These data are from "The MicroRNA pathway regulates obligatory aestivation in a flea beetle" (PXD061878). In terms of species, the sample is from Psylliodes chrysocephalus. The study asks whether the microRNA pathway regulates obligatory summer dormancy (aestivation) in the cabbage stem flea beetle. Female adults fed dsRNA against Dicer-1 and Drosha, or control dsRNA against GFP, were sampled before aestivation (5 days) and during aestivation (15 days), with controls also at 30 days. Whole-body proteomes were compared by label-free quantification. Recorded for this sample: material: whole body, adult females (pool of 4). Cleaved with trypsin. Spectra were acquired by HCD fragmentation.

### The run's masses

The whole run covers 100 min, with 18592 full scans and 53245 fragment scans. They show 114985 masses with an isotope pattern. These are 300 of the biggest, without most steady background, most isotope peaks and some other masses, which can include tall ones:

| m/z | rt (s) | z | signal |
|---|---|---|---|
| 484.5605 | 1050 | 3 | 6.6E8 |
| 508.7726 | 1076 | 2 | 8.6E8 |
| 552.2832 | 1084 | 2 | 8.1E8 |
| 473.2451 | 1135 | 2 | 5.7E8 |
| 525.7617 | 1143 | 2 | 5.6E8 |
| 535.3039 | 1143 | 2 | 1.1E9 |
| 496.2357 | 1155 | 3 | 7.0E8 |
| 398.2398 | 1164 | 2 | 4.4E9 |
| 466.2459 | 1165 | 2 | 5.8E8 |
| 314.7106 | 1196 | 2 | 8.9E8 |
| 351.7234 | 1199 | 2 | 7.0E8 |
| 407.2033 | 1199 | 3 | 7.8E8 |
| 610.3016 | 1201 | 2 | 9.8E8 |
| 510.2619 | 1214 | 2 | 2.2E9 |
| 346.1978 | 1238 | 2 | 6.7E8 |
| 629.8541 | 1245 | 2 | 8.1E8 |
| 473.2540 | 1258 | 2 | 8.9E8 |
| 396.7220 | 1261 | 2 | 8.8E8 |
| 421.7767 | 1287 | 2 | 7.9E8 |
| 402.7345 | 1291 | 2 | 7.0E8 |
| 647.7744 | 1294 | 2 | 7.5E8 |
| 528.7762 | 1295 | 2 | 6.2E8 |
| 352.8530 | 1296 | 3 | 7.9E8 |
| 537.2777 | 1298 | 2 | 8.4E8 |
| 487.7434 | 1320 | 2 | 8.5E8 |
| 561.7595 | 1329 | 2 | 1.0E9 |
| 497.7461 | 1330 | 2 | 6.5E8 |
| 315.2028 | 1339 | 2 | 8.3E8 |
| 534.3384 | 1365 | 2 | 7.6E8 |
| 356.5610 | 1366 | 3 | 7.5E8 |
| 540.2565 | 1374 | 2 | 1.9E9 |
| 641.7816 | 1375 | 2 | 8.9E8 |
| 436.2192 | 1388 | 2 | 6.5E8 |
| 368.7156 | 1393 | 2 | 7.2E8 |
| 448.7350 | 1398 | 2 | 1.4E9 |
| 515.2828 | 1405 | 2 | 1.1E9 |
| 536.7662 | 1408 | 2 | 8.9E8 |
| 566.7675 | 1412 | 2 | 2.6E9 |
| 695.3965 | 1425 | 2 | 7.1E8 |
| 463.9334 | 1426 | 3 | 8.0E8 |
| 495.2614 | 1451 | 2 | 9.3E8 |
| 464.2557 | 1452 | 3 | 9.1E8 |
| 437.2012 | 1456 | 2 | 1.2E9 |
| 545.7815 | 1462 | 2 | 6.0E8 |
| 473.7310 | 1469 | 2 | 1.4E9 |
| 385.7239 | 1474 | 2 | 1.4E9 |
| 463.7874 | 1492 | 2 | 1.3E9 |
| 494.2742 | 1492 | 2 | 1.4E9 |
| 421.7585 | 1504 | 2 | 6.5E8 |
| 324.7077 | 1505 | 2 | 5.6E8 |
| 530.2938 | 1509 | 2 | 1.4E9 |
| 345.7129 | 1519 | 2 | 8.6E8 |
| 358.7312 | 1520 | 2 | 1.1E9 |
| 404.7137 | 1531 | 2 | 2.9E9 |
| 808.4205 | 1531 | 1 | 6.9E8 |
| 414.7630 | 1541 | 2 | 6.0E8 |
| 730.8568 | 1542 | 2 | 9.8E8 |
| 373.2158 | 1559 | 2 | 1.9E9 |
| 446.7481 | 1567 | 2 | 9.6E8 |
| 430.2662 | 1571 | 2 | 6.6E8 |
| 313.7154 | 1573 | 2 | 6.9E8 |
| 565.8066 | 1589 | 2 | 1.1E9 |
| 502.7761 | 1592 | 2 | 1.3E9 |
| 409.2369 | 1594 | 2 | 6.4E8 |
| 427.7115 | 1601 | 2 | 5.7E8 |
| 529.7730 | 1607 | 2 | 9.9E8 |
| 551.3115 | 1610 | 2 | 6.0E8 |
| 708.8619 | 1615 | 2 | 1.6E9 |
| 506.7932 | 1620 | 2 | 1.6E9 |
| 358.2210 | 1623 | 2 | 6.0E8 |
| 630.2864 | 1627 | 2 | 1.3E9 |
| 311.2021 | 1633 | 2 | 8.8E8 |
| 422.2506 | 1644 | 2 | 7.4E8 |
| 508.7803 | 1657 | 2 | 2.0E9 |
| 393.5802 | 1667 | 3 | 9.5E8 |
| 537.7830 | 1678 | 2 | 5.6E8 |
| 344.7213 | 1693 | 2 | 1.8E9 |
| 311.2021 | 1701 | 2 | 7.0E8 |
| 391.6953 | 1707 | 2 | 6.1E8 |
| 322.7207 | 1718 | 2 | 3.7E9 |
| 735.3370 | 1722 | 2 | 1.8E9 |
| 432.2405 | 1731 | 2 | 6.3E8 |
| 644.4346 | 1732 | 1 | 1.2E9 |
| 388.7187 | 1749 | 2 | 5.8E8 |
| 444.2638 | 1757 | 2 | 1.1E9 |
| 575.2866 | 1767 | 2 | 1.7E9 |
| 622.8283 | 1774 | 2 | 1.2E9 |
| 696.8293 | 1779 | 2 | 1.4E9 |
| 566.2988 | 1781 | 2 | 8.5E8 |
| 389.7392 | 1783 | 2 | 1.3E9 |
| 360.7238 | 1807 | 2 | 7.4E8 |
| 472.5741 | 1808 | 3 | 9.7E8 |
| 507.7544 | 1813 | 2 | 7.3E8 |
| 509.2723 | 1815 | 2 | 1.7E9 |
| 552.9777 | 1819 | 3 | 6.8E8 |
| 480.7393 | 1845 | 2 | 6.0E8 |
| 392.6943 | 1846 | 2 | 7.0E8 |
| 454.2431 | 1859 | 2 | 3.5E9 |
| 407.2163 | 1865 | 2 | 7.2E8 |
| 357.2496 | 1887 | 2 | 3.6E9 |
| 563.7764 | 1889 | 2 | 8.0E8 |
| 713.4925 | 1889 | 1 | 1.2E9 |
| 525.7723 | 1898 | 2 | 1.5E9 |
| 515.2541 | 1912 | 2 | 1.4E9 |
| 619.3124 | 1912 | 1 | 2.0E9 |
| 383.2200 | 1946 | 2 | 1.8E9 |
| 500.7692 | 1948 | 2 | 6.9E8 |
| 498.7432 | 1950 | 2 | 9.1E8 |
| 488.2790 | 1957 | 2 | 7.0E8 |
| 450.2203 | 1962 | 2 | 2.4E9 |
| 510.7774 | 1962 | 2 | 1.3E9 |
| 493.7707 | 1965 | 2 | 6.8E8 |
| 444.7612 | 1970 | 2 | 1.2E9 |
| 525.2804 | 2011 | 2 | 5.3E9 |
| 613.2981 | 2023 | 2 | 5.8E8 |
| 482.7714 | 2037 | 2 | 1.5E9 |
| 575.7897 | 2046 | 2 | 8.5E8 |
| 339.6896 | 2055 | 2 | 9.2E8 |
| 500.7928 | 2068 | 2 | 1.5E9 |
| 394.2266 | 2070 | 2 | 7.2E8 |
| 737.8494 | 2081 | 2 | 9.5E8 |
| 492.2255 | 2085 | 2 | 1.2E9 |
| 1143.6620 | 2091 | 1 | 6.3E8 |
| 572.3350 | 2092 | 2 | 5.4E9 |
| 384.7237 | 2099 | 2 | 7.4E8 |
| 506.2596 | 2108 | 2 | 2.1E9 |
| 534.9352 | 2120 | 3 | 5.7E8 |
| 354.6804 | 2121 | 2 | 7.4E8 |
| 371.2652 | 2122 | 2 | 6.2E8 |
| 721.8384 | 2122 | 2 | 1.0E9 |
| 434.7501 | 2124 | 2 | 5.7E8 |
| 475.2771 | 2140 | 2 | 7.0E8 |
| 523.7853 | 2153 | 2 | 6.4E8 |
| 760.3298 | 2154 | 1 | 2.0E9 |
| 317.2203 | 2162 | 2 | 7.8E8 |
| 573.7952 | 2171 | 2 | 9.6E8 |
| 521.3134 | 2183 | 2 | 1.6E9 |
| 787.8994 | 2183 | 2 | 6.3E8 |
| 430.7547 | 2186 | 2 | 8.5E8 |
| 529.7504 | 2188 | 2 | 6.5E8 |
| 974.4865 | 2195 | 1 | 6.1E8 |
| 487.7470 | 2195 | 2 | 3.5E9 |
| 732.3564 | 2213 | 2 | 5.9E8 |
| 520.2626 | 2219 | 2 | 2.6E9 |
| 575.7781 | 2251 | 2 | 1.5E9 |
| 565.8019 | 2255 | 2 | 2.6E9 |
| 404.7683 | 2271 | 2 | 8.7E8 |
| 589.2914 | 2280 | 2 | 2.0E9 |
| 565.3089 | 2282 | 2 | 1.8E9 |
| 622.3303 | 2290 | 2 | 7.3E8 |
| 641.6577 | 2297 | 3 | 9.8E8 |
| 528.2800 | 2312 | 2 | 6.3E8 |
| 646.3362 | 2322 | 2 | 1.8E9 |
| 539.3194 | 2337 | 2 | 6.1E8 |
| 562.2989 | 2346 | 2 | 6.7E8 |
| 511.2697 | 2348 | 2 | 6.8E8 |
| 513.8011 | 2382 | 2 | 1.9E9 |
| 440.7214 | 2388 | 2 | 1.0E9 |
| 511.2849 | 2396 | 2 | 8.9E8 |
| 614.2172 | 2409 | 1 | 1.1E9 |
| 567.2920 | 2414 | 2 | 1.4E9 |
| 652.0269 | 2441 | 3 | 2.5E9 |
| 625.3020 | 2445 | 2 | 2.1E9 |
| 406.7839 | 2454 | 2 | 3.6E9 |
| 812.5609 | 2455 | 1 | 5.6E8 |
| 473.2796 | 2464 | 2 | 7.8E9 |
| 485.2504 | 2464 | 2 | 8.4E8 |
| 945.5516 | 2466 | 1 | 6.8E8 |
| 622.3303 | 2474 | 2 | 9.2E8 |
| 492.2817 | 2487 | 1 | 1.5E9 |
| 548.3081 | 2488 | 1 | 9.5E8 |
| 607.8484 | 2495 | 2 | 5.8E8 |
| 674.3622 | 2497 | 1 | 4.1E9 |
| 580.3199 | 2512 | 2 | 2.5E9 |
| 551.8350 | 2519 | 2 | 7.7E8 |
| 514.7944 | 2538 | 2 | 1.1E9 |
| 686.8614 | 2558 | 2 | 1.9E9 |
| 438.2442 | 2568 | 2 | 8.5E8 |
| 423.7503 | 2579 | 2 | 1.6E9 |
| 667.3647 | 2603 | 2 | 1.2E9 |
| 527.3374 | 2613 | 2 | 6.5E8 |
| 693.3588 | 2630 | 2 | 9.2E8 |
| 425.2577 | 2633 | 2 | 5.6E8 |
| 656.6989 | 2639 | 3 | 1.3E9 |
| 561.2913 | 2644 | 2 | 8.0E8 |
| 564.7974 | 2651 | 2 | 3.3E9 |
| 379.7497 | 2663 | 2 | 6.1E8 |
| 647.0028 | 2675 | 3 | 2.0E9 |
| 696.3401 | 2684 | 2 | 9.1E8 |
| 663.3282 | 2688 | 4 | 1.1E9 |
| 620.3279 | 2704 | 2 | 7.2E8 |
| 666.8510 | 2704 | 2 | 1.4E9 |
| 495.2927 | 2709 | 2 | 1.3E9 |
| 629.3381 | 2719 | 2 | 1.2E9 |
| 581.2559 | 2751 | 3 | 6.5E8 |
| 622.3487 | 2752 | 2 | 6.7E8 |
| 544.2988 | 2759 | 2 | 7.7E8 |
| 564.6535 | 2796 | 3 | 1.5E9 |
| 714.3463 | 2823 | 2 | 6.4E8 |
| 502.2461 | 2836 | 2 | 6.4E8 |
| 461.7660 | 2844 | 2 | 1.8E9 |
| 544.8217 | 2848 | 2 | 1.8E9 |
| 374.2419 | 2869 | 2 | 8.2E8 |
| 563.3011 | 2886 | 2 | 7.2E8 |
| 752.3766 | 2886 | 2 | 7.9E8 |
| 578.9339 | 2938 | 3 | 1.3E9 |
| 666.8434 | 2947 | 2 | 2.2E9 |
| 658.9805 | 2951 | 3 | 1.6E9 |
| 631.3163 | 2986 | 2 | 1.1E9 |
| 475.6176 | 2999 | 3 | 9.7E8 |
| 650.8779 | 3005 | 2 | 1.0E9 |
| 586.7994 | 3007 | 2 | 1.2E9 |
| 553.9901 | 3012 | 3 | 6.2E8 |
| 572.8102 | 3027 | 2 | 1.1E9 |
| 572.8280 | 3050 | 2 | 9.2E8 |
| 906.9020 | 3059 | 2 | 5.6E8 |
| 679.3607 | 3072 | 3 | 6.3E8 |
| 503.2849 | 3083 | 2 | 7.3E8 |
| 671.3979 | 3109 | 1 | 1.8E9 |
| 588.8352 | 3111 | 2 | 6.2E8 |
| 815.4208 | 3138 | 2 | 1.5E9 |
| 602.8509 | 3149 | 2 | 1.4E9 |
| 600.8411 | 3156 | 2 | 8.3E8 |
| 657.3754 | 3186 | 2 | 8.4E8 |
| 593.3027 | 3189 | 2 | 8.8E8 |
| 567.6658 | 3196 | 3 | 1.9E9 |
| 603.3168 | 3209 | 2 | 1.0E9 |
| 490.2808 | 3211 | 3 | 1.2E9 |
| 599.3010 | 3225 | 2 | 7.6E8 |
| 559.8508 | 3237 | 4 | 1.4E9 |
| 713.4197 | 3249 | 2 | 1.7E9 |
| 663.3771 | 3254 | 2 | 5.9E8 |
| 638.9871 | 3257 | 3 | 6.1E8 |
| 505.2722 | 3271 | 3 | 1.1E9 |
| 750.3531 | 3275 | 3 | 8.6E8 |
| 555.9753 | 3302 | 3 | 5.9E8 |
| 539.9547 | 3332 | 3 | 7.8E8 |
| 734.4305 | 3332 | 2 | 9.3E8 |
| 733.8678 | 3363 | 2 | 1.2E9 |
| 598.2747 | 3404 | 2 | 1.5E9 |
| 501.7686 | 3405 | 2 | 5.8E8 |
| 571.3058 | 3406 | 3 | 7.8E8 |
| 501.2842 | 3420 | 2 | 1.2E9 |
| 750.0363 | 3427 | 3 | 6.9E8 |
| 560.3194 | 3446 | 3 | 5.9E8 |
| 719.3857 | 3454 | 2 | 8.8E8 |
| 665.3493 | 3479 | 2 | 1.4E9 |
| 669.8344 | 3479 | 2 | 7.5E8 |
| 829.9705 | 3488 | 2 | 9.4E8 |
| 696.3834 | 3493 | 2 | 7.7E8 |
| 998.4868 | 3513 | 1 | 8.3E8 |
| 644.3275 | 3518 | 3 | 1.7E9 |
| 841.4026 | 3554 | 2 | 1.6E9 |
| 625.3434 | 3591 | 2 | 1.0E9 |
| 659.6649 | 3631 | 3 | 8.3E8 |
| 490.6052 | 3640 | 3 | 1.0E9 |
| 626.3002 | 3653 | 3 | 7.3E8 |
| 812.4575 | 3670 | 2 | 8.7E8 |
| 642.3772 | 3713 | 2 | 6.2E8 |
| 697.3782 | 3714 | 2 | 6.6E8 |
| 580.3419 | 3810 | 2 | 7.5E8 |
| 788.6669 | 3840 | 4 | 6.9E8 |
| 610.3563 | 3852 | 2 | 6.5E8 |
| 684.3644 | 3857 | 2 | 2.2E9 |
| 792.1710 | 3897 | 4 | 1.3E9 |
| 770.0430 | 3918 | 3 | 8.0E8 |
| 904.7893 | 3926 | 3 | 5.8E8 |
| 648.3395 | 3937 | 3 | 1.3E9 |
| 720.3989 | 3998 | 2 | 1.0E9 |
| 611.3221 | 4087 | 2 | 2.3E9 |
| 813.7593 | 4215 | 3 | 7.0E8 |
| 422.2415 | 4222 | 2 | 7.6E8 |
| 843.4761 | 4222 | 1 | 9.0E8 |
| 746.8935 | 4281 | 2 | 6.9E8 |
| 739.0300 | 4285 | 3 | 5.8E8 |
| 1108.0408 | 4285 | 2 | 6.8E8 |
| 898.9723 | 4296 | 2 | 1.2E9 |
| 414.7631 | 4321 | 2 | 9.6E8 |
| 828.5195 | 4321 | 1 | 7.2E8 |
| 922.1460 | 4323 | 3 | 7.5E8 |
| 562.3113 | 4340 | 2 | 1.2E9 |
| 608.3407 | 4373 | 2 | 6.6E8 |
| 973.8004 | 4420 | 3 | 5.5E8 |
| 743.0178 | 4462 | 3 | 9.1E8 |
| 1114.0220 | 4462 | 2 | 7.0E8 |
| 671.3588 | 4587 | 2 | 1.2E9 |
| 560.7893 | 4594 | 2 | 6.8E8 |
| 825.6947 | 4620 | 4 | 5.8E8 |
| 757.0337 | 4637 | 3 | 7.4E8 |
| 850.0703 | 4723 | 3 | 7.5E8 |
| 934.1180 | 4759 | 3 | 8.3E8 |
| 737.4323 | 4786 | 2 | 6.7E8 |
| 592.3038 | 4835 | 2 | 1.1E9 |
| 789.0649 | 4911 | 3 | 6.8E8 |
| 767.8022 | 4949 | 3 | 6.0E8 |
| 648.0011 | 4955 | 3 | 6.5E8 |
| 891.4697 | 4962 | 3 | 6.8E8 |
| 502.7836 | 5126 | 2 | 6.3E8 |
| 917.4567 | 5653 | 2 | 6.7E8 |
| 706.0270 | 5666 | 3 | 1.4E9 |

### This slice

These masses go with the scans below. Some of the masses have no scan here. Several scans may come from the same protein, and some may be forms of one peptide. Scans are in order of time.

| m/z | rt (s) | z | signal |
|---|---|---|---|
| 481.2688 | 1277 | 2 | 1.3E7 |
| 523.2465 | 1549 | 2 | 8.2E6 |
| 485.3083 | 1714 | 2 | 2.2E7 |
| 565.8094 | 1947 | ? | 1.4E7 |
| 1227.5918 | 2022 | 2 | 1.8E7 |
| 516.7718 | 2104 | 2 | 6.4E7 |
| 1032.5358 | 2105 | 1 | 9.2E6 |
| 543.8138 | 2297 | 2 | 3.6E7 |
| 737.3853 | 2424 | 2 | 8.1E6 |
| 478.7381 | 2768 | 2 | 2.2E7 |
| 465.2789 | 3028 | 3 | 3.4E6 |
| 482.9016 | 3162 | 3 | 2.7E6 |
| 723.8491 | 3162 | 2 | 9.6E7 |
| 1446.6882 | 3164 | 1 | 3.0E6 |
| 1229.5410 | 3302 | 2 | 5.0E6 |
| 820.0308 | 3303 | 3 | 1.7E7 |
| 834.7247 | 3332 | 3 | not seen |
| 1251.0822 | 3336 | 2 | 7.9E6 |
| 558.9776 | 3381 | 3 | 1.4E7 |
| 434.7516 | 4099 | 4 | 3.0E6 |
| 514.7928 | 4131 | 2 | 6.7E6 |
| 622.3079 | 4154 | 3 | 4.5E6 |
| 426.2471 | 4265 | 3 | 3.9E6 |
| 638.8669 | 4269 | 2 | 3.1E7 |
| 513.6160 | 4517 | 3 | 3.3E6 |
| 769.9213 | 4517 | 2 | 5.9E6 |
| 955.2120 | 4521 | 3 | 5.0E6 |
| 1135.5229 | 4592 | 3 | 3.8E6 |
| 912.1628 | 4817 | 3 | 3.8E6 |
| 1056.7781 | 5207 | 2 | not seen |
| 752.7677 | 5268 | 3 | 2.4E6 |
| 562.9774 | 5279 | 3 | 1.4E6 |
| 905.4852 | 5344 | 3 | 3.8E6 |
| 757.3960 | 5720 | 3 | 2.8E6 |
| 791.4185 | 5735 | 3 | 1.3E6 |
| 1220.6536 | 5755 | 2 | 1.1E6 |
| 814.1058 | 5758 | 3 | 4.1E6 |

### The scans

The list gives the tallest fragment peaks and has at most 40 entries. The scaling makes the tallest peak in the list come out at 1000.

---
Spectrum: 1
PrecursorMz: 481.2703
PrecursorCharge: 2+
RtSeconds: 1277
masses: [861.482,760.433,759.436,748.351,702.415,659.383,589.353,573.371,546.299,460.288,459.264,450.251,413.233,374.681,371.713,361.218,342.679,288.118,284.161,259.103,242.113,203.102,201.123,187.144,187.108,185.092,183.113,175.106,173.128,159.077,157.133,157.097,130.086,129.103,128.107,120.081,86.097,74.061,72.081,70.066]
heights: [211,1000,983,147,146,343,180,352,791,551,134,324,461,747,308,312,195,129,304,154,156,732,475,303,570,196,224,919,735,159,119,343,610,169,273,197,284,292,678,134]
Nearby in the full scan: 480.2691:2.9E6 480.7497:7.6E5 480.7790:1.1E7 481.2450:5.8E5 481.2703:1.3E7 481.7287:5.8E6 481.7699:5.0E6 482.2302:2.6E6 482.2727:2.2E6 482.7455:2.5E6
Putative peptide: TTGEIVSVR - confident, 99%
Assigned peaks:
72.081 immonium V
74.061 a1
86.097 immonium L/I
175.106 a2
185.092 b2-H2O
203.102 b2
242.113 b3-H2O
288.118 int TGE
361.218 y3
460.288 y4
573.371 y5
702.415 y6
759.436 y7
Likely also present: VTTLSNGLR [z=2] - b2 201.123, y4 459.264, y5 546.299, y6 659.383, y7 760.433, y8 861.482

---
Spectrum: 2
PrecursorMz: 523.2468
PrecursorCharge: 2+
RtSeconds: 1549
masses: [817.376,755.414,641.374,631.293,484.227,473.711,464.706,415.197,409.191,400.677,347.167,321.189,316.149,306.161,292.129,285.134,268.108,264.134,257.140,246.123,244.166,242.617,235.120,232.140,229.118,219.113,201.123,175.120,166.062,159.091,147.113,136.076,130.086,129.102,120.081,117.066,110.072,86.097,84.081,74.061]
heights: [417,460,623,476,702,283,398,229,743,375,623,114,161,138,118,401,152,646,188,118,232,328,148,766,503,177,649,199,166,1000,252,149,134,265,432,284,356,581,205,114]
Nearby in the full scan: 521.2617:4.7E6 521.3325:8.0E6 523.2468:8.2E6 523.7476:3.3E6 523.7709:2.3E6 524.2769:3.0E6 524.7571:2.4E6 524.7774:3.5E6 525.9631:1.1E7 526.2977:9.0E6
Putative peptide: unknown

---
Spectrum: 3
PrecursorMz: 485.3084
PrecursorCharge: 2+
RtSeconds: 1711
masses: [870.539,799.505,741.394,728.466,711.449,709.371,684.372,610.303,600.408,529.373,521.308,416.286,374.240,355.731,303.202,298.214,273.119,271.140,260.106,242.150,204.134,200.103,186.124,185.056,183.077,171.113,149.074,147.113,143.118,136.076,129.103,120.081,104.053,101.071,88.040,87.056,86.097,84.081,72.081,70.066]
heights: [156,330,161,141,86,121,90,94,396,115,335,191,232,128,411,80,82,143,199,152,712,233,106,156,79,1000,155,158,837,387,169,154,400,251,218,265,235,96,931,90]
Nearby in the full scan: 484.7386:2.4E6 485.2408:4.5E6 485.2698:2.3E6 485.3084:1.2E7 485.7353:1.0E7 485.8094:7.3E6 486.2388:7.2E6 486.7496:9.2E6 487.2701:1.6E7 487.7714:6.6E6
Putative peptide: VAAQAILVGK - confident, 99%
Assigned peaks:
72.081 immonium V
84.081 immonium K-NH3
86.097 immonium L/I
101.071 immonium Q
129.103 y1-H2O
143.118 a2
147.113 y1
171.113 b2
186.124 y2-H2O
200.103 int AQ
204.134 y2
242.150 b3
271.140 int AAQ
298.214 int AIL
303.202 y3
416.286 y4
529.373 y5
600.408 y6
728.466 y7
799.505 y8
870.539 y9

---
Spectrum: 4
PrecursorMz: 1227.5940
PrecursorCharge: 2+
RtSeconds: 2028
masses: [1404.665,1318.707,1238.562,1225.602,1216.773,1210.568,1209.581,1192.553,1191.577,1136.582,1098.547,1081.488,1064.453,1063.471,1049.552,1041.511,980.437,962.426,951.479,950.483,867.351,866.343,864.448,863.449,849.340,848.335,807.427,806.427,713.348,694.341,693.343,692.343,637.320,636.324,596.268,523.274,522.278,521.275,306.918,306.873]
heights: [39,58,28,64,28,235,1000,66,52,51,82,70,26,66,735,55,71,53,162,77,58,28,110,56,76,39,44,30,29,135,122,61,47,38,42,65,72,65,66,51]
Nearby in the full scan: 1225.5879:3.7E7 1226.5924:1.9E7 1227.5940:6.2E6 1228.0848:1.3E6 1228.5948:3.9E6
Putative peptide: not identified

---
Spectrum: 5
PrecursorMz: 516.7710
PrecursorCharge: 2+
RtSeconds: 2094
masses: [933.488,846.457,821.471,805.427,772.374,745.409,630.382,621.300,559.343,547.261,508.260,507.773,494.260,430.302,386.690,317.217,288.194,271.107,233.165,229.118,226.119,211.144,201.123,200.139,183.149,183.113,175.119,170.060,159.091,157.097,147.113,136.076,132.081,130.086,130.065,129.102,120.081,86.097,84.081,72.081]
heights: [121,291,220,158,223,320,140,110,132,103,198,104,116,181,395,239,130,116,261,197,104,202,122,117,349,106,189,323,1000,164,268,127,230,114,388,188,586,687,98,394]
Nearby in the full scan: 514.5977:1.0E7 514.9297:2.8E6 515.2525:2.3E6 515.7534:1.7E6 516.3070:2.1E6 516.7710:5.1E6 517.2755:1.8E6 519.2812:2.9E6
Putative peptide: WTDAELGIK - confident, 99%
Assigned peaks:
84.081 immonium K-NH3
86.097 immonium L/I
129.102 y1-H2O
130.086 y1-NH3
147.113 y1
159.091 immonium W
317.217 y3
430.302 y4
508.260 parent-NH3++
559.343 y5
630.382 y6
745.409 y7
846.457 y8

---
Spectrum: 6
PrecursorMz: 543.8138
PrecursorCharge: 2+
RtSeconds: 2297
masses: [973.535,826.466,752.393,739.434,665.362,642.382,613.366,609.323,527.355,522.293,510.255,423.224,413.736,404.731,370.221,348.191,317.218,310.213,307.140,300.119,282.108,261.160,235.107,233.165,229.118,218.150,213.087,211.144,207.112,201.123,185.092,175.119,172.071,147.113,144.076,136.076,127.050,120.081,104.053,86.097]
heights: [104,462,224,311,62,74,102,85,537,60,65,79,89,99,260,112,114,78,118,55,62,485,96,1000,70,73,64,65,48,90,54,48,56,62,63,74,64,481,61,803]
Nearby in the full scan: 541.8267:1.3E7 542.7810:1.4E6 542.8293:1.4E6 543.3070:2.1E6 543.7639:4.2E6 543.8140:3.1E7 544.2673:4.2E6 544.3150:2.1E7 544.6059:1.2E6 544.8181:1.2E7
Putative peptide: IFSPDPIVAK - confident, 99%
Assigned peaks:
86.097 immonium L/I
120.081 immonium F
147.113 y1
185.092 int SP
201.123 y2-NH3
207.112 int FS-CO
211.144 int PI
213.087 int PD
218.150 y2
233.165 a2
235.107 int FS
261.160 b2
282.108 int SPD-H2O
300.119 int SPD
310.213 int PIV
317.218 y3
348.191 b3
370.221 y7++
404.731 y8-H2O++
413.736 y8++
423.224 int PDPI
522.293 int PDPIV
527.355 y5
642.382 y6
739.434 y7
752.393 b7-H2O
826.466 y8
973.535 y9

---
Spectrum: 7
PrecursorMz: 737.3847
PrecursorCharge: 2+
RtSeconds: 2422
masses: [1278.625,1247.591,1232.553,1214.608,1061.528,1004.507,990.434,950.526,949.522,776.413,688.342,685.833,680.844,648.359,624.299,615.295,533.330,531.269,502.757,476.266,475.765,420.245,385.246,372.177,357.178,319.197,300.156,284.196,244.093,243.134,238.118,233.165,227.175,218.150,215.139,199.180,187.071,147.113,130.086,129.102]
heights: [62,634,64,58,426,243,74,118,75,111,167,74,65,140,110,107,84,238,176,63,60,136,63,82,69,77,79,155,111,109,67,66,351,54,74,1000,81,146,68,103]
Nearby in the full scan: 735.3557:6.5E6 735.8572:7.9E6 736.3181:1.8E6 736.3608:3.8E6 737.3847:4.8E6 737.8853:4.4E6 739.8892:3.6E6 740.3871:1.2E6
Putative peptide: LIGEGPMQDITTAK - confident, 99%
Assigned peaks:
129.102 y1-H2O
130.086 y1-NH3
147.113 y1
187.071 int GE
199.180 a2
215.139 int IT
218.150 y2
227.175 b2
244.093 int QD
284.196 b3
300.156 int IGE
319.197 y3
357.178 int QDI
420.245 y4
502.757 y9++
531.269 y10++
533.330 y5
615.295 y12-H2O++
624.299 y12++
648.359 y6
680.844 y13++
776.413 y7
1004.507 y9
1061.528 y10
1247.591 y12

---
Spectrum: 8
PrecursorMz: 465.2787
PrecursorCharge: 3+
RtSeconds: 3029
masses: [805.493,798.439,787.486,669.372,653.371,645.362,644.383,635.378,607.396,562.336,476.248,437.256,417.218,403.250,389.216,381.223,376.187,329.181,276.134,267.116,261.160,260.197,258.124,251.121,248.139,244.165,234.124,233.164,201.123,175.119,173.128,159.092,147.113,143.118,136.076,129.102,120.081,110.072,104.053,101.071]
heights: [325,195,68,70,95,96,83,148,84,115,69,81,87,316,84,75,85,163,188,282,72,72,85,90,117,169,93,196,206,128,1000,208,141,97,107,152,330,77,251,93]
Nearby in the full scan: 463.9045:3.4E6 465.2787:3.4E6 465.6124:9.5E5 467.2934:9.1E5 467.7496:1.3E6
Putative peptide: SIQFIPTLLHPK - confident, 99%
Assigned peaks:
101.071 immonium Q
110.072 immonium H
120.081 immonium F
129.102 y1-H2O
147.113 y1
173.128 a2
201.123 b2
233.164 int FI-CO
244.165 y2
248.139 int QF-CO
261.160 int FI
276.134 int QF
329.181 b3
381.223 y3
389.216 int IQF
403.250 y7++
476.248 b4
562.336 int PTLLH
607.396 y5
787.486 y7-H2O
805.493 y7

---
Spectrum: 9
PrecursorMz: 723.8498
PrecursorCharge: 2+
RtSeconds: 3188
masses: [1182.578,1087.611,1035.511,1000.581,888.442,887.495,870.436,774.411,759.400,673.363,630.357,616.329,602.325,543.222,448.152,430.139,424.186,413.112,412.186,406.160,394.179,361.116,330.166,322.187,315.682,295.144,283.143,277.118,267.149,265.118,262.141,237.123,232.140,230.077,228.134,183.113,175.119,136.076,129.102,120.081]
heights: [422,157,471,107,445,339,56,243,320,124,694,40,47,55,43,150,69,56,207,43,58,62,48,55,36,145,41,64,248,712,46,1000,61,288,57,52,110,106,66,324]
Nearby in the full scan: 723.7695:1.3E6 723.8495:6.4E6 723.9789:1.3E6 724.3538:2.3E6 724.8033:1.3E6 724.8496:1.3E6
Putative peptide: TYFFEEPTSLGR - confident, 99%
Assigned peaks:
120.081 immonium F
136.076 immonium Y
175.119 y1
232.140 y2
237.123 a2
265.118 b2
267.149 int FF-CO
277.118 int FE
295.144 int FF
315.682 y6++
394.179 b3-H2O
406.160 int FEE
412.186 b3
424.186 int FFE
630.357 y6
759.400 y7
870.436 y8-H2O
888.442 y8
1035.511 y9
1182.578 y10

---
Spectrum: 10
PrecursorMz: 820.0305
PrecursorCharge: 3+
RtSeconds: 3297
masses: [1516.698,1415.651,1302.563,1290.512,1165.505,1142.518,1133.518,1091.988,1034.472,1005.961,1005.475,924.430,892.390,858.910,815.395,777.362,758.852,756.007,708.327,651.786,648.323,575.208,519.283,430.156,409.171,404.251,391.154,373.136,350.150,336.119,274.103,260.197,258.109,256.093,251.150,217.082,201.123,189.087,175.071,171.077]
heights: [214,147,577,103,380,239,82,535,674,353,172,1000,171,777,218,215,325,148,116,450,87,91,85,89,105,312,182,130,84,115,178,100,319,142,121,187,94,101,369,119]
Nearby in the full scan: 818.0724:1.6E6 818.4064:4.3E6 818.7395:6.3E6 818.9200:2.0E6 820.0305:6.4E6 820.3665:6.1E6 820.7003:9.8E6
Putative peptide: SSTDGYMSITIHC(+57.02)LDEEDGSLK - confident, 99%
Assigned peaks:
171.077 int ST-H2O
175.071 b2
189.087 int ST
201.123 int SI
217.082 int TD
251.150 int IH
256.093 int TDG-H2O
258.109 b3-H2O
260.197 y2
274.103 int TDG
336.119 int DGY
373.136 b4-H2O
404.251 y4
430.156 b5-H2O
519.283 y5
648.323 y6
651.786 y11++
708.327 y12++
758.852 y13++
777.362 y7
815.395 y14++
858.910 y15++
892.390 y8
924.430 y16++
1005.475 y9
1005.961 y17++
1034.472 y18++
1091.988 y19++
1142.518 y20++
1165.505 y10
1302.563 y11
1415.651 y12
1516.698 y13

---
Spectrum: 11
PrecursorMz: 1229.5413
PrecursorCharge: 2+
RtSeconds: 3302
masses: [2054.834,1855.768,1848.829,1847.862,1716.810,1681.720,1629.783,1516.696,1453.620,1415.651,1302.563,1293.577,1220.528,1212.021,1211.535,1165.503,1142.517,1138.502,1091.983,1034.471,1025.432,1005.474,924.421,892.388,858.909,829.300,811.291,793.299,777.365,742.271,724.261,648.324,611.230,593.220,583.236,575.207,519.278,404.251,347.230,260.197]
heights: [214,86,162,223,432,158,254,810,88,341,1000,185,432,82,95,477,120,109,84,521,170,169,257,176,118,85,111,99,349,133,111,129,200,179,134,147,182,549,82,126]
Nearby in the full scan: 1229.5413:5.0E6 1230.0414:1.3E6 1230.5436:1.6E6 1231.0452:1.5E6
Same neutral mass as scan 10, in a different charge state and at about the same time. Recurring here: scan 10's y11, y12, y13, y15++, y16++, y18++, y19++ and y20++.
Putative peptide: SSTDGYMSITIHC(+57.02)LDEEDGSLK - confident, 99%
Assigned peaks:
260.197 y2
347.230 y3
404.251 y4
519.278 y5
583.236 a6
593.220 b6-H2O
611.230 b6
648.324 y6
724.261 b7-H2O
742.271 b7
777.365 y7
811.291 b8-H2O
829.300 b8
858.909 y15++
892.388 y8
924.421 y16++
1005.474 y9
1025.432 b10-H2O
1034.471 y18++
1091.983 y19++
1138.502 b11-H2O
1142.517 y20++
1165.503 y10
1220.528 parent-H2O++
1293.577 b12
1302.563 y11
1415.651 y12
1453.620 b13
1516.696 y13
1629.783 y14
1681.720 b15
1716.810 y15
1847.862 y16
2054.834 b18

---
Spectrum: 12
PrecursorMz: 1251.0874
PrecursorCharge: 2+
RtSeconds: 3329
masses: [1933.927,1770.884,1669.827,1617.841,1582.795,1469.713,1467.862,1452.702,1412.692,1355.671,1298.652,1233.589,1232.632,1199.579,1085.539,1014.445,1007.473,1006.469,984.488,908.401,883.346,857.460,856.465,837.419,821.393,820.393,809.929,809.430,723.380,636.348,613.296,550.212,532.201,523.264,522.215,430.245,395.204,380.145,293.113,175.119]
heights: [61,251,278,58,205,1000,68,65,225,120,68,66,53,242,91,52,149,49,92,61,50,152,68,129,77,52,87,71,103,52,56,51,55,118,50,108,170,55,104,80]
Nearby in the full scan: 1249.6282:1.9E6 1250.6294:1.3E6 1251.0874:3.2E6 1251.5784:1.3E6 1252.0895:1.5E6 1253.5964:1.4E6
Putative peptide: YESTSYTSIGGGVNTFNSLQGYR - confident, 99%
Assigned peaks:
175.119 y1
293.113 b2
380.145 b3
395.204 y3
523.264 y4
550.212 b5-H2O
636.348 y5
723.380 y6
820.393 y7-NH3
837.419 y7
984.488 y8
1014.445 b9-H2O
1085.539 y9
1199.579 y10
1298.652 y11
1355.671 y12
1412.692 y13
1469.713 y14
1582.795 y15
1669.827 y16
1770.884 y17
1933.927 y18

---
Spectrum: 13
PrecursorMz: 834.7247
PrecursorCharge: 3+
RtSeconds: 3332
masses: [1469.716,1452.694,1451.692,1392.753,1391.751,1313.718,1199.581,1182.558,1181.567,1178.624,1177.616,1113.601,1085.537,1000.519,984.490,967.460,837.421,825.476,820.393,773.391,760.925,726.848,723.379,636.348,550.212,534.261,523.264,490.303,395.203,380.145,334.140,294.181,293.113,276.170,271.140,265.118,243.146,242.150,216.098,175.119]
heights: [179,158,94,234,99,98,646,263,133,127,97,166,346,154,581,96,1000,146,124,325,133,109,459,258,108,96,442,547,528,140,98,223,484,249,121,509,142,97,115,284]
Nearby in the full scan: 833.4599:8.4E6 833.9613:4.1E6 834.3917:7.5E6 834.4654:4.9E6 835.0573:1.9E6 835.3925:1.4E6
Putative peptide: YESTSYTSIGGGVNTFNSLQGYR isolated at M+1 - confident, 99%
Assigned peaks:
175.119 y1
216.098 int NT
242.150 int LQ
265.118 a2
271.140 int GVN
293.113 b2
380.145 b3
395.203 y3
523.264 y4
550.212 b5-H2O
636.348 y5
723.379 y6
726.848 y14-NH3++
820.393 y7-NH3
837.421 y7
984.490 y8
1085.537 y9
1181.567 y10-H2O
1182.558 y10-NH3
1199.581 y10
1451.692 y14-H2O
1452.694 y14-NH3
1469.716 y14

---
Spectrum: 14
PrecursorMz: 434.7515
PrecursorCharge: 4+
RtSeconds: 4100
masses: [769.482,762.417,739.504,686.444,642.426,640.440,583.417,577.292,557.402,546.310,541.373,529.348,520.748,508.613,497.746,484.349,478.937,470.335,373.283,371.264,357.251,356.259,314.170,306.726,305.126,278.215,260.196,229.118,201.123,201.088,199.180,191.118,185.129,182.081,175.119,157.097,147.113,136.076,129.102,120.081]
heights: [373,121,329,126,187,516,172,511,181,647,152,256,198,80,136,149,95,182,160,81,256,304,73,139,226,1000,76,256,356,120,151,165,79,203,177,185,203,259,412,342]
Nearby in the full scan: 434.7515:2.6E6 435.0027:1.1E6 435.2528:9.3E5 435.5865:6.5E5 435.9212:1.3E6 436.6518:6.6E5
Putative peptide: unassigned

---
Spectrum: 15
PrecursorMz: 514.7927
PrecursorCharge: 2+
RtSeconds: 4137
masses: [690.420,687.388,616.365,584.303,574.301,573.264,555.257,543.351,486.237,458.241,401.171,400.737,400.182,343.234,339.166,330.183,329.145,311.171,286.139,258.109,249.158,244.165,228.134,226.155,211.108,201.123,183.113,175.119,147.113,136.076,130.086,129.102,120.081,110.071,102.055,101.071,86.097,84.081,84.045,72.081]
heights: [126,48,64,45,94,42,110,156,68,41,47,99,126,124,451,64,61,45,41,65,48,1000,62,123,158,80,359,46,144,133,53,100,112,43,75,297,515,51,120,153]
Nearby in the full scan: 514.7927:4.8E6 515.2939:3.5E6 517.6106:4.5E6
Putative peptide: (-17.03)-QVQFSLVPK - confident, 99%
Assigned peaks:
72.081 immonium V
84.045 a1
84.081 immonium K-NH3
86.097 immonium L/I
101.071 immonium Q
120.081 immonium F
129.102 y1-H2O
130.086 y1-NH3
147.113 y1
183.113 a2
201.123 int SL
211.108 b2
226.155 y2-H2O
228.134 int VQ
244.165 y2
311.171 a3
339.166 b3
343.234 y3
400.737 y7-H2O++
458.241 a4
486.237 b4
543.351 y5
555.257 b5-H2O
573.264 b5
690.420 y6

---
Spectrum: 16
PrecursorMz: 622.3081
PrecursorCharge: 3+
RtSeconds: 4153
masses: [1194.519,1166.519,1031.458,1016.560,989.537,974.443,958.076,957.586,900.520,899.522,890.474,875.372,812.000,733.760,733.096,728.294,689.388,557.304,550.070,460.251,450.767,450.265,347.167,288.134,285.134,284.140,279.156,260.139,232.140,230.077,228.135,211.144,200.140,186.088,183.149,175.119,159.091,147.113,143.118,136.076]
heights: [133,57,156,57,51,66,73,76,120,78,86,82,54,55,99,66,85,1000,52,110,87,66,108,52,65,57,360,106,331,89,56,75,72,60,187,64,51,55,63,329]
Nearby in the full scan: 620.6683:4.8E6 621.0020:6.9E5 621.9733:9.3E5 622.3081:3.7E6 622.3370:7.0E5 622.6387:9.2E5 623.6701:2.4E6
Putative peptide: NDDVFHFVGYIPIDGR isolated at M+1 - confident, 99%
Assigned peaks:
136.076 immonium Y
175.119 y1
183.149 int IP-CO
211.144 int IP
230.077 b2
232.140 y2
279.156 y5++
285.134 int FH
347.167 y3
460.251 y4
557.304 y5
728.294 b6
875.372 b7
890.474 y8
974.443 b8
989.537 y9
1031.458 b9
1166.519 a10
1194.519 b10

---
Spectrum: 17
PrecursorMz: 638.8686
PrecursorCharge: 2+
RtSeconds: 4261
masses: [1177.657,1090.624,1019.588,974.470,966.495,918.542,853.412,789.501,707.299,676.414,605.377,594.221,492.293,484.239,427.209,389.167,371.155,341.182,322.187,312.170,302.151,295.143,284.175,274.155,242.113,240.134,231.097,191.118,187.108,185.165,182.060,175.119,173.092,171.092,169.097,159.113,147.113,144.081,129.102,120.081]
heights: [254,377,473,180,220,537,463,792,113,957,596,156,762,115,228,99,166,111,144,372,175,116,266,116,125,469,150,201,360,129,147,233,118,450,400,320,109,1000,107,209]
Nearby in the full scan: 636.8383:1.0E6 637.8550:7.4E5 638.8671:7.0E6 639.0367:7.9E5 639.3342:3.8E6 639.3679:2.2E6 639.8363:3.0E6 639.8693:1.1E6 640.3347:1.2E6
Putative peptide: VSATELALGLFR - confident, 99%
Assigned peaks:
120.081 immonium F
159.113 a2
169.097 b2-H2O
173.092 int AT
175.119 y1
187.108 b2
231.097 int TE
240.134 b3-H2O
322.187 y2
341.182 b4-H2O
389.167 int SATE
492.293 y4
605.377 y5
676.414 y6
789.501 y7
918.542 y8
1019.588 y9
1090.624 y10
1177.657 y11

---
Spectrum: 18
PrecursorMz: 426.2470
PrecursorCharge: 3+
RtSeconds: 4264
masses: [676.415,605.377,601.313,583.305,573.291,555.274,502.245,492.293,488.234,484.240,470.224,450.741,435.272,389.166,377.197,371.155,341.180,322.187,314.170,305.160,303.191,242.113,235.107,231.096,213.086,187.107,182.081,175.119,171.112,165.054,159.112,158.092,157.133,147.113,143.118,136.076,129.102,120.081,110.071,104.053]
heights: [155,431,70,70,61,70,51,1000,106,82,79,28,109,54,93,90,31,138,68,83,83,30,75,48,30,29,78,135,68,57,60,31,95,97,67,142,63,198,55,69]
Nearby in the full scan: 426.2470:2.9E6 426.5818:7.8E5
The same neutral mass as scan 17, at another charge and at about the same time. Recurring here: scan 17's b2, y1, y2, y4, y5 and y6.
Putative peptide: VSATELALGLFR - confident, 99%
Assigned peaks:
120.081 immonium F
143.118 int LG-CO
158.092 y1-NH3
159.112 a2
171.112 int LG
175.119 y1
187.107 b2
213.086 int TE-H2O
231.096 int TE
303.191 y5++
305.160 y2-NH3
314.170 int ELA
322.187 y2
341.180 b4-H2O
389.166 int SATE
435.272 y3
470.224 b5-H2O
488.234 b5
492.293 y4
583.305 b6-H2O
601.313 b6
605.377 y5
676.415 y6

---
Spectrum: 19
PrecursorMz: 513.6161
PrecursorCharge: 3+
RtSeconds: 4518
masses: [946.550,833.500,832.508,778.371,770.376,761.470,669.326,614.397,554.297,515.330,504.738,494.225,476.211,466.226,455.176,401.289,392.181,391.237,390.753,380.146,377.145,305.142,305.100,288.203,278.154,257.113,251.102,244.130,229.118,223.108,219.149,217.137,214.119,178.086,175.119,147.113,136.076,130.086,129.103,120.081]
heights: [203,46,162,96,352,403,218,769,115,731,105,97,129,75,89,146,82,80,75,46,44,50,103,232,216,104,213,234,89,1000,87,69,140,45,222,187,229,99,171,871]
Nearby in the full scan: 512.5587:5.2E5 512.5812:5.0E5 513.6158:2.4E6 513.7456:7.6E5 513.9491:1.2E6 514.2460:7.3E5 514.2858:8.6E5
Putative peptide: SYSGVVNAFVNILR - confident, 99%
Assigned peaks:
120.081 immonium F
136.076 immonium Y
175.119 y1
214.119 int VN
223.108 a2
244.130 int SGV
251.102 b2
288.203 y2
377.145 b4-H2O
401.289 y3
466.226 a5
476.211 b5-H2O
494.225 b5
515.330 y4
614.397 y5
761.470 y6
778.371 b8
832.508 y7
946.550 y8

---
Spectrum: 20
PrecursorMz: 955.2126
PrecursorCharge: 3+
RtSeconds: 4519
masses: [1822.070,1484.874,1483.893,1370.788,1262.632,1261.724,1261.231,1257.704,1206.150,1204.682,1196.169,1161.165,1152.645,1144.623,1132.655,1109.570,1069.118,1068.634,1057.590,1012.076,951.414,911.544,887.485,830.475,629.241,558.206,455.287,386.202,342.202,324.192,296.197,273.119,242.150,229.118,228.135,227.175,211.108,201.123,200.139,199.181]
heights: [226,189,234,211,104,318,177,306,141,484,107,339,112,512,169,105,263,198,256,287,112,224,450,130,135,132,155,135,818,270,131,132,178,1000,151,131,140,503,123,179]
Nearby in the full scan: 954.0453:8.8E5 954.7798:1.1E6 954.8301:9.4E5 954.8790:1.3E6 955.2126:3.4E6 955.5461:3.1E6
Putative peptide: EVILSGGAINSPQILLLSGIGPSEELKK isolated at M+1 - confident, 99%
Assigned peaks:
199.181 int IL-CO
200.139 int IN-CO
201.123 a2
211.108 b2-H2O
227.175 int IL
228.135 int IN
229.118 b2
242.150 int QI
273.119 int SGGA
324.192 b3-H2O
342.202 b3
386.202 int AINS
455.287 b4
830.475 y7
887.485 y8
911.544 y17++
1012.076 y19++
1057.590 y10
1068.634 y20++
1132.655 y22++
1144.623 y11
1152.645 y23-NH3++
1161.165 y23++
1196.169 y24-NH3++
1204.682 y24++
1257.704 y12
1261.231 y25++
1261.724 y25++ iso1
1370.788 y13
1483.893 y14
1822.070 y17

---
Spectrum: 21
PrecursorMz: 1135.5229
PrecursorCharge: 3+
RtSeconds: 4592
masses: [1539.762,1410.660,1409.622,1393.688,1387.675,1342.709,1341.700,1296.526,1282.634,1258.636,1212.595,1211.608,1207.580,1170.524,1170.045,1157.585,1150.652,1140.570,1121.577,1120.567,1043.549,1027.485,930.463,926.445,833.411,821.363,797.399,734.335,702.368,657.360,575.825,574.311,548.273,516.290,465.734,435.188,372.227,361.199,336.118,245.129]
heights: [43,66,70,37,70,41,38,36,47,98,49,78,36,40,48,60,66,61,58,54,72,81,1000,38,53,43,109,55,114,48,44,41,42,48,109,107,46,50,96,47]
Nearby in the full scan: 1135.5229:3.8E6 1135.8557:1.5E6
Putative peptide: no confident match

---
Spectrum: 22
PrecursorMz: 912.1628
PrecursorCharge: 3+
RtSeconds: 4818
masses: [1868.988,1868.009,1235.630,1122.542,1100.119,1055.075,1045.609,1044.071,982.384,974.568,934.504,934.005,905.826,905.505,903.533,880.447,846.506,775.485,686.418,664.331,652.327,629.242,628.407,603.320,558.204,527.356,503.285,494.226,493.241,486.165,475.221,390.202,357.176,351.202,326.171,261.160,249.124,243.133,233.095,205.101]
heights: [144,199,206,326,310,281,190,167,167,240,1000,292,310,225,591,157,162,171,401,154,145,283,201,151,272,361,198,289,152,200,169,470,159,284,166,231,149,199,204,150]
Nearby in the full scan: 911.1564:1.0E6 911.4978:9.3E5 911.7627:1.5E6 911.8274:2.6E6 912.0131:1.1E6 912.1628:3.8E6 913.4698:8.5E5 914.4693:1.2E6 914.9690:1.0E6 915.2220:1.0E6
Putative peptide: QGPIDLGAIPAEAEWTDIVRPIIEK isolated at M+3 - tentative, 60%
Assigned peaks:
493.241 b5-H2O
494.226 b5-NH3
664.331 b7-NH3
934.005 y16++
934.504 y16++ iso1

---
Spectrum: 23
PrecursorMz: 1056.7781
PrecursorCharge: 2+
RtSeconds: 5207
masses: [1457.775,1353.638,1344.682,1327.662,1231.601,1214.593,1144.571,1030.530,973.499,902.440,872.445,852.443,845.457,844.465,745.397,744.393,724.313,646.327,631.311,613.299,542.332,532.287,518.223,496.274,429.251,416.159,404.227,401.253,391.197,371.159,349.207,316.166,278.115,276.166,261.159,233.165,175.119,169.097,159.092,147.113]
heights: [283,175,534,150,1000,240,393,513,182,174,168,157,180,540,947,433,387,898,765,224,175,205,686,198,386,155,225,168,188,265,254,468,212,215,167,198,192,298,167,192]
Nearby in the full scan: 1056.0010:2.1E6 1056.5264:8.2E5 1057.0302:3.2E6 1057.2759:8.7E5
Putative peptide: no peptide assigned

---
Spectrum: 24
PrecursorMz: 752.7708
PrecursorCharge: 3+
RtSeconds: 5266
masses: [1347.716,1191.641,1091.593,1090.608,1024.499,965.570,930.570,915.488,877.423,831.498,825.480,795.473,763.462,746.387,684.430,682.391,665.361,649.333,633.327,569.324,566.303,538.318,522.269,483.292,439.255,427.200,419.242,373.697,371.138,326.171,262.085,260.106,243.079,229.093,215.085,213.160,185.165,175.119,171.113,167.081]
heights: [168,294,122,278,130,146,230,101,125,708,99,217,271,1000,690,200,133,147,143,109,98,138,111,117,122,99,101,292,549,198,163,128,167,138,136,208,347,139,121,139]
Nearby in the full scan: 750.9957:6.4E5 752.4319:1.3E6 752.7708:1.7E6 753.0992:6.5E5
Putative peptide: IVNGGIAGIIGVTC(+57.02)VFPLDLVK isolated at M+1 - fairly confident, 90%
Assigned peaks:
171.113 int GI
185.165 a2
213.160 b2
229.093 int NGG
260.106 int C(+57.02)V
262.085 int TC(+57.02)
326.171 int PLD
439.255 int PLDL
665.361 b8-NH3
682.391 b8
684.430 y6
795.473 b9
831.498 y7
930.570 y8
965.570 b11
1090.608 y9
1191.641 y10
1347.716 y12

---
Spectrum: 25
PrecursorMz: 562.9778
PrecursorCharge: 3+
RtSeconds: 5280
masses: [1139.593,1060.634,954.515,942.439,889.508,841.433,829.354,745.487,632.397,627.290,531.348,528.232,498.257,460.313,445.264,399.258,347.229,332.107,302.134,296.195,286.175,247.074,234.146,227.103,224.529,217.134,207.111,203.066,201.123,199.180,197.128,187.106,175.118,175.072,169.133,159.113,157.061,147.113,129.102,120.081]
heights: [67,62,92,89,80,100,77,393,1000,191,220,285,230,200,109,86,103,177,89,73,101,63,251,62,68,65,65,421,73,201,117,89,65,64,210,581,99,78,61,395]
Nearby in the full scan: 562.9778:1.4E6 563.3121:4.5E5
Putative peptide: SDEPVVSDLITALLSK - confident, 99%
Assigned peaks:
129.102 y1-H2O
147.113 y1
159.113 int VS-CO
169.133 int PV-CO
175.072 a2
187.106 int VS
197.128 int PV
201.123 int LS
203.066 b2
227.103 int EP
234.146 y2
286.175 int VVS
296.195 int PVV
302.134 int VSD
332.107 b3
347.229 y3
399.258 int LITA
460.313 y4
498.257 int PVVSD
528.232 b5
531.348 y5
627.290 b6
632.397 y6
745.487 y7
829.354 b8
942.439 b9
1060.634 y10

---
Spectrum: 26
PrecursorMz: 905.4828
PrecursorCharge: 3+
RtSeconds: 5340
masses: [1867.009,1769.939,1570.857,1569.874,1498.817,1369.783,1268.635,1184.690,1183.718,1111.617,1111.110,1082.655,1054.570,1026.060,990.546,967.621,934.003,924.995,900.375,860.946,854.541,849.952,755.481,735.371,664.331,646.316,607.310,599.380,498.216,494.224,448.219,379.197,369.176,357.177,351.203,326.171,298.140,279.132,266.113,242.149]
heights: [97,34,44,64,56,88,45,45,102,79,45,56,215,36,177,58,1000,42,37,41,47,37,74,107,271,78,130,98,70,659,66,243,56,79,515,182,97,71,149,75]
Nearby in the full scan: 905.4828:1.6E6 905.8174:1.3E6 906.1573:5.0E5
Putative peptide: (-17.03)-QGPIDLGAIPAEAEWTDIVRPIIEK - confident, 99%
Assigned peaks:
242.149 int LGA
266.113 b3
298.140 int PAE
326.171 int PID
351.203 a4
357.177 int DLGA
369.176 int PAEA
379.197 b4
494.224 b5
498.216 int PAEAE
599.380 y5
607.310 b6
646.316 b7-H2O
664.331 b7
735.371 b8
755.481 y6
849.952 y14++
854.541 y7
924.995 y16-H2O++
934.003 y16++
967.621 y8
990.546 y17++
1026.060 y18++
1054.570 y19++
1082.655 y9
1111.110 y20++
1111.617 y20++ iso1
1183.718 y10
1369.783 y11
1498.817 y12
1569.874 y13
1769.939 y15
1867.009 y16

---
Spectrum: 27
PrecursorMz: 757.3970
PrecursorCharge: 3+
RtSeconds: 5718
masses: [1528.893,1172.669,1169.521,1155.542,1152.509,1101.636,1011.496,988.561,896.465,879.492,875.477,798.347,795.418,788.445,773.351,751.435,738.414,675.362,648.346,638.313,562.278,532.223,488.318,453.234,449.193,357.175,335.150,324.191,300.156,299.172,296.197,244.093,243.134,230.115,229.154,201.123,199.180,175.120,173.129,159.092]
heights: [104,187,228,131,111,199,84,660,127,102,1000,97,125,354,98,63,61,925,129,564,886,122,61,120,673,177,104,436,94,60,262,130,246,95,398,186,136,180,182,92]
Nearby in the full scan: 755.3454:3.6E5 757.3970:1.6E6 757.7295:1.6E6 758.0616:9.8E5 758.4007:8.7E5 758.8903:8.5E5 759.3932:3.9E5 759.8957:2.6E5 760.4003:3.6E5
Putative peptide: (-17.03)-QVIENAC(+57.02)ATQAILSILLNC(+57.02)R - fairly confident, 90%
Assigned peaks:
173.129 int LS-CO
175.120 y1
201.123 int LS
230.115 int TQ
243.134 int IE
244.093 int EN
296.197 a3
324.191 b3
335.150 y2
357.175 int IEN
449.193 y3
453.234 b4
562.278 y4
638.313 b6
675.362 y5
788.445 y6
798.347 b7
875.477 y7
988.561 y8
1101.636 y9
1152.509 b11-NH3
1169.521 b11

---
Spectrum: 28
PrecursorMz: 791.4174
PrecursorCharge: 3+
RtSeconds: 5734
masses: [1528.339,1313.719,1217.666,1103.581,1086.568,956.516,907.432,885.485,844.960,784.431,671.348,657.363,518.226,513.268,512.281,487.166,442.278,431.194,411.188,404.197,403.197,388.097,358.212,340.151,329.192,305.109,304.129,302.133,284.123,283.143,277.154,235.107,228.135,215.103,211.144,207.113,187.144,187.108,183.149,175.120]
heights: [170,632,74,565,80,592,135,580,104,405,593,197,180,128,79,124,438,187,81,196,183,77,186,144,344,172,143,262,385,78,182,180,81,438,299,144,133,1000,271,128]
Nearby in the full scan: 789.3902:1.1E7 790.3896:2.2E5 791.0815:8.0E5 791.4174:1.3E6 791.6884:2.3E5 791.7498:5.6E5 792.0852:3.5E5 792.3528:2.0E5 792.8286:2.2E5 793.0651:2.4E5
Putative peptide: DVSFSVIYFPLFATLNDLGPR isolated at M+1 - confident, 99%
Assigned peaks:
175.120 y1
183.149 int PL-CO
187.108 a2
207.113 int SF-CO
211.144 int PL
215.103 b2
228.135 int LN
235.107 int SF
277.154 int IY
284.123 b3-H2O
302.133 b3
329.192 y3
358.212 int FPL
431.194 b4-H2O
442.278 y4
518.226 b5-H2O
657.363 y12++
671.348 y6
784.431 y7
885.485 y8
956.516 y9
1086.568 y10-NH3
1103.581 y10
1313.719 y12

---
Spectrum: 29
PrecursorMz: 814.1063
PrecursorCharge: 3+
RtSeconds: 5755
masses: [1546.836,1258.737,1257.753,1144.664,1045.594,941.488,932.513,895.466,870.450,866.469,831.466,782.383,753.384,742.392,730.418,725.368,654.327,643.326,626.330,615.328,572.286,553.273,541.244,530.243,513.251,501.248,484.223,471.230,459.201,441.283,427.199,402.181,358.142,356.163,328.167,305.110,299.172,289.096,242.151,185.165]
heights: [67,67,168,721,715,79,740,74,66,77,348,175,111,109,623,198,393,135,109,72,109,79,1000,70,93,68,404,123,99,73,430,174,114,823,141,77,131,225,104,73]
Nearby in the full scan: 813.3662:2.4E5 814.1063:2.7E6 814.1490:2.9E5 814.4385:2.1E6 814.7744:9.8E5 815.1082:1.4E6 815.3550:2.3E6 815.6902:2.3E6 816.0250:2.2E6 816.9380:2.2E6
Putative peptide: (-17.03)-QMLAGGLAGLC(+57.02)QIVITTPMELLK - confident, 99%
Assigned peaks:
242.151 int QI
289.096 int C(+57.02)Q
299.172 int LAGG
328.167 a3
356.163 b3
358.142 int PME
402.181 int LC(+57.02)Q
427.199 b4
459.201 int GLC(+57.02)Q
471.230 int PMEL
484.223 b5
501.248 int C(+57.02)QIV
513.251 a6
541.244 b6
626.330 a7
654.327 b7
725.368 b8
730.418 y6
782.383 b9
831.466 y7
895.466 b10
932.513 y8
1045.594 y9
1144.664 y10
1257.753 y11

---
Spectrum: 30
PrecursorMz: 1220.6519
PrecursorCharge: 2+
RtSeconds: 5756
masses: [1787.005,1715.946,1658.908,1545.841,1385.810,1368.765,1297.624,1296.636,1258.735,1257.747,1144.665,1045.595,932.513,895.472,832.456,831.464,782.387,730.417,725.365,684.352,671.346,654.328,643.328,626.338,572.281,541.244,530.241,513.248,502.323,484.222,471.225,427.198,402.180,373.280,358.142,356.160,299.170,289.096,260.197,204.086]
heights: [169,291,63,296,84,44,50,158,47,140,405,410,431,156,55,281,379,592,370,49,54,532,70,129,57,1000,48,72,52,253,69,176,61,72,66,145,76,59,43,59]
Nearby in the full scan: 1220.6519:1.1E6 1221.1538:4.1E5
The same neutral mass as scan 29, in a different charge state and at about the same time. The peaks in common include scan 29's b9, b10, y6, y7, y8, y9, y10 and y11.
Putative peptide: (-17.03)-QMLAGGLAGLC(+57.02)QIVITTPMELLK - confident, 99%
Assigned peaks:
260.197 y2
289.096 int C(+57.02)Q
299.170 int LAGG
356.160 b3
358.142 int PME
373.280 y3
402.180 int LC(+57.02)Q
427.198 b4
471.225 int PMEL
484.222 b5
502.323 y4
513.248 a6
541.244 b6
654.328 b7
725.365 b8
730.417 y6
782.387 b9
831.464 y7
895.472 b10
932.513 y8
1045.595 y9
1144.665 y10
1257.747 y11
1296.636 b13
1385.810 y12
1545.841 y13
1658.908 y14
1715.946 y15

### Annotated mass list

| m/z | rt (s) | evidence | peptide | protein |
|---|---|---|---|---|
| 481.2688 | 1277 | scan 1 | TTGEIVSVR | Large ribosomal subunit protein eL20 (A0A9P0D837) |
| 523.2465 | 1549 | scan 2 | unassigned | - |
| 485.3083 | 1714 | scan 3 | VAAQAILVGK | Mitochondrial glutamate carrier 2 (A0A9P0GGW2) |
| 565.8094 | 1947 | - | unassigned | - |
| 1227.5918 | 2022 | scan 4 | unassigned | - |
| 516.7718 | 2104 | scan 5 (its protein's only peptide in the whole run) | WTDAELGIK | NADH dehydrogenase [ubiquinone] 1 beta subcomplex subunit 2, mitochondrial (A0A9P0DCI7) (rests on one peptide) |
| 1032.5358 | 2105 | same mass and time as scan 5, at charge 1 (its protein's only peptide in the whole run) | WTDAELGIK | NADH dehydrogenase [ubiquinone] 1 beta subcomplex subunit 2, mitochondrial (A0A9P0DCI7) (rests on one peptide) |
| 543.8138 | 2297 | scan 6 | IFSPDPIVAK | Large ribosomal subunit protein eL20 (A0A9P0D837) |
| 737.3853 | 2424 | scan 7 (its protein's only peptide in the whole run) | LIGEGPMQDITTAK | Stabilizer of axonemal microtubules 1 (A0A9P0CVF4) (rests on one peptide) |
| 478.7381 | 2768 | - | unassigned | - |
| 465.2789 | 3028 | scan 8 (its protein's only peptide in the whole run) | SIQFIPTLLHPK | Glucose-methanol-choline oxidoreductase N-terminal domain-containing protein (A0A9P0D4A1) (rests on one peptide) |
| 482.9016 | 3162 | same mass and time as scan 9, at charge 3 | TYFFEEPTSLGR | Uncharacterized protein (A0A9P0C900) |
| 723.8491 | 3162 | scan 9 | TYFFEEPTSLGR | Uncharacterized protein (A0A9P0C900) |
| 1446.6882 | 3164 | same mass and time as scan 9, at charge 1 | TYFFEEPTSLGR | Uncharacterized protein (A0A9P0C900) |
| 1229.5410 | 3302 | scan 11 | SSTDGYMSITIHC(+57.02)LDEEDGSLK | Uncharacterized protein (A0A9P0C900) |
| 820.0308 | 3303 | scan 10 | SSTDGYMSITIHC(+57.02)LDEEDGSLK | Uncharacterized protein (A0A9P0C900) |
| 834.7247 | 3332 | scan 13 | YESTSYTSIGGGVNTFNSLQGYR isolated at M+1 | Uncharacterized protein (A0A9P0C900) |
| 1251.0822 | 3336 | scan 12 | YESTSYTSIGGGVNTFNSLQGYR | Uncharacterized protein (A0A9P0C900) |
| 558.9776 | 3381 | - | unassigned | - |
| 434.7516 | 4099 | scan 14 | unassigned | - |
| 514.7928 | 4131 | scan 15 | (-17.03)-QVQFSLVPK | Mitochondrial glutamate carrier 2 (A0A9P0GGW2) |
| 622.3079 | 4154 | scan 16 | NDDVFHFVGYIPIDGR isolated at M+1 | Ubiquitin carboxyl-terminal hydrolase (A0A9P0CF93) |
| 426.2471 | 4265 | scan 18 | VSATELALGLFR | Mitochondrial glutamate carrier 2 (A0A9P0GGW2) |
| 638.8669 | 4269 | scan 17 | VSATELALGLFR | Mitochondrial glutamate carrier 2 (A0A9P0GGW2) |
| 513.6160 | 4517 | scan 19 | SYSGVVNAFVNILR | Mitochondrial glutamate carrier 2 (A0A9P0GGW2) |
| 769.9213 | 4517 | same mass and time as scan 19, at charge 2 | SYSGVVNAFVNILR | Mitochondrial glutamate carrier 2 (A0A9P0GGW2) |
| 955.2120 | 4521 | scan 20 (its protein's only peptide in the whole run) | EVILSGGAINSPQILLLSGIGPSEELKK isolated at M+1 | Glucose-methanol-choline oxidoreductase N-terminal domain-containing protein (A0A9P0D4A1) (rests on one peptide) |
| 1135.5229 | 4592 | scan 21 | unassigned | - |
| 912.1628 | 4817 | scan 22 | QGPIDLGAIPAEAEWTDIVRPIIEK isolated at M+3 (uncertain) | Ubiquitin carboxyl-terminal hydrolase (A0A9P0CF93), if the peptide is right |
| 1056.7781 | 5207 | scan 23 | unassigned | - |
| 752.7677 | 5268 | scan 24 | IVNGGIAGIIGVTC(+57.02)VFPLDLVK isolated at M+1 | Mitochondrial glutamate carrier 2 (A0A9P0GGW2) |
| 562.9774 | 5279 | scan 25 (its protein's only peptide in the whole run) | SDEPVVSDLITALLSK | 3',5'-cyclic-AMP phosphodiesterase (A0A9P0CUV3) (rests on one peptide) |
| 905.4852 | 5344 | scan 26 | (-17.03)-QGPIDLGAIPAEAEWTDIVRPIIEK | Ubiquitin carboxyl-terminal hydrolase (A0A9P0CF93) |
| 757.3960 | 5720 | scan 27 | (-17.03)-QVIENAC(+57.02)ATQAILSILLNC(+57.02)R | Ubiquitin carboxyl-terminal hydrolase (A0A9P0CF93) |
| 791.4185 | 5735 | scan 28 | DVSFSVIYFPLFATLNDLGPR isolated at M+1 | Mitochondrial glutamate carrier 2 (A0A9P0GGW2) |
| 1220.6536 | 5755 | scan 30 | (-17.03)-QMLAGGLAGLC(+57.02)QIVITTPMELLK | Mitochondrial glutamate carrier 2 (A0A9P0GGW2) |
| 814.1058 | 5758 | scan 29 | (-17.03)-QMLAGGLAGLC(+57.02)QIVITTPMELLK | Mitochondrial glutamate carrier 2 (A0A9P0GGW2) |

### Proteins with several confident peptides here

- Scans 1 and 6: 2 peptides of Large ribosomal subunit protein eL20 (PSYICH_LOCUS14733, A0A9P0D837). These scans cover residues 174-183 and 199-207 of its 318 residues.
- Scans 3, 15, 17, 18, 19, 24, 28, 29 and 30: 7 peptides of Mitochondrial glutamate carrier 2 (PSYICH_LOCUS8794, A0A9P0GGW2). These scans cover residues 5-35, 111-133, 142-151, 156-167, 185-205 and 254-267 of its 310 residues.
- Scans 8 and 20: 2 peptides of Glucose-methanol-choline oxidoreductase N-terminal domain-containing protein (PSYICH_LOCUS12871, A0A9P0D4A1). These scans cover residues 305-332 and 437-448 of its 623 residues.
- Scans 9, 10, 11, 12 and 13: 3 peptides of Uncharacterized protein (PSYICH_LOCUS240, A0A9P0C900). These scans cover residues 50-83 and 87-109 of its 119 residues.
- Scans 16, 26 and 27: 3 peptides of Ubiquitin carboxyl-terminal hydrolase (PSYICH_LOCUS2372, A0A9P0CF93). These scans cover residues 82-101, 159-174 and 183-207 of its 322 residues. Scan 22 may belong here too.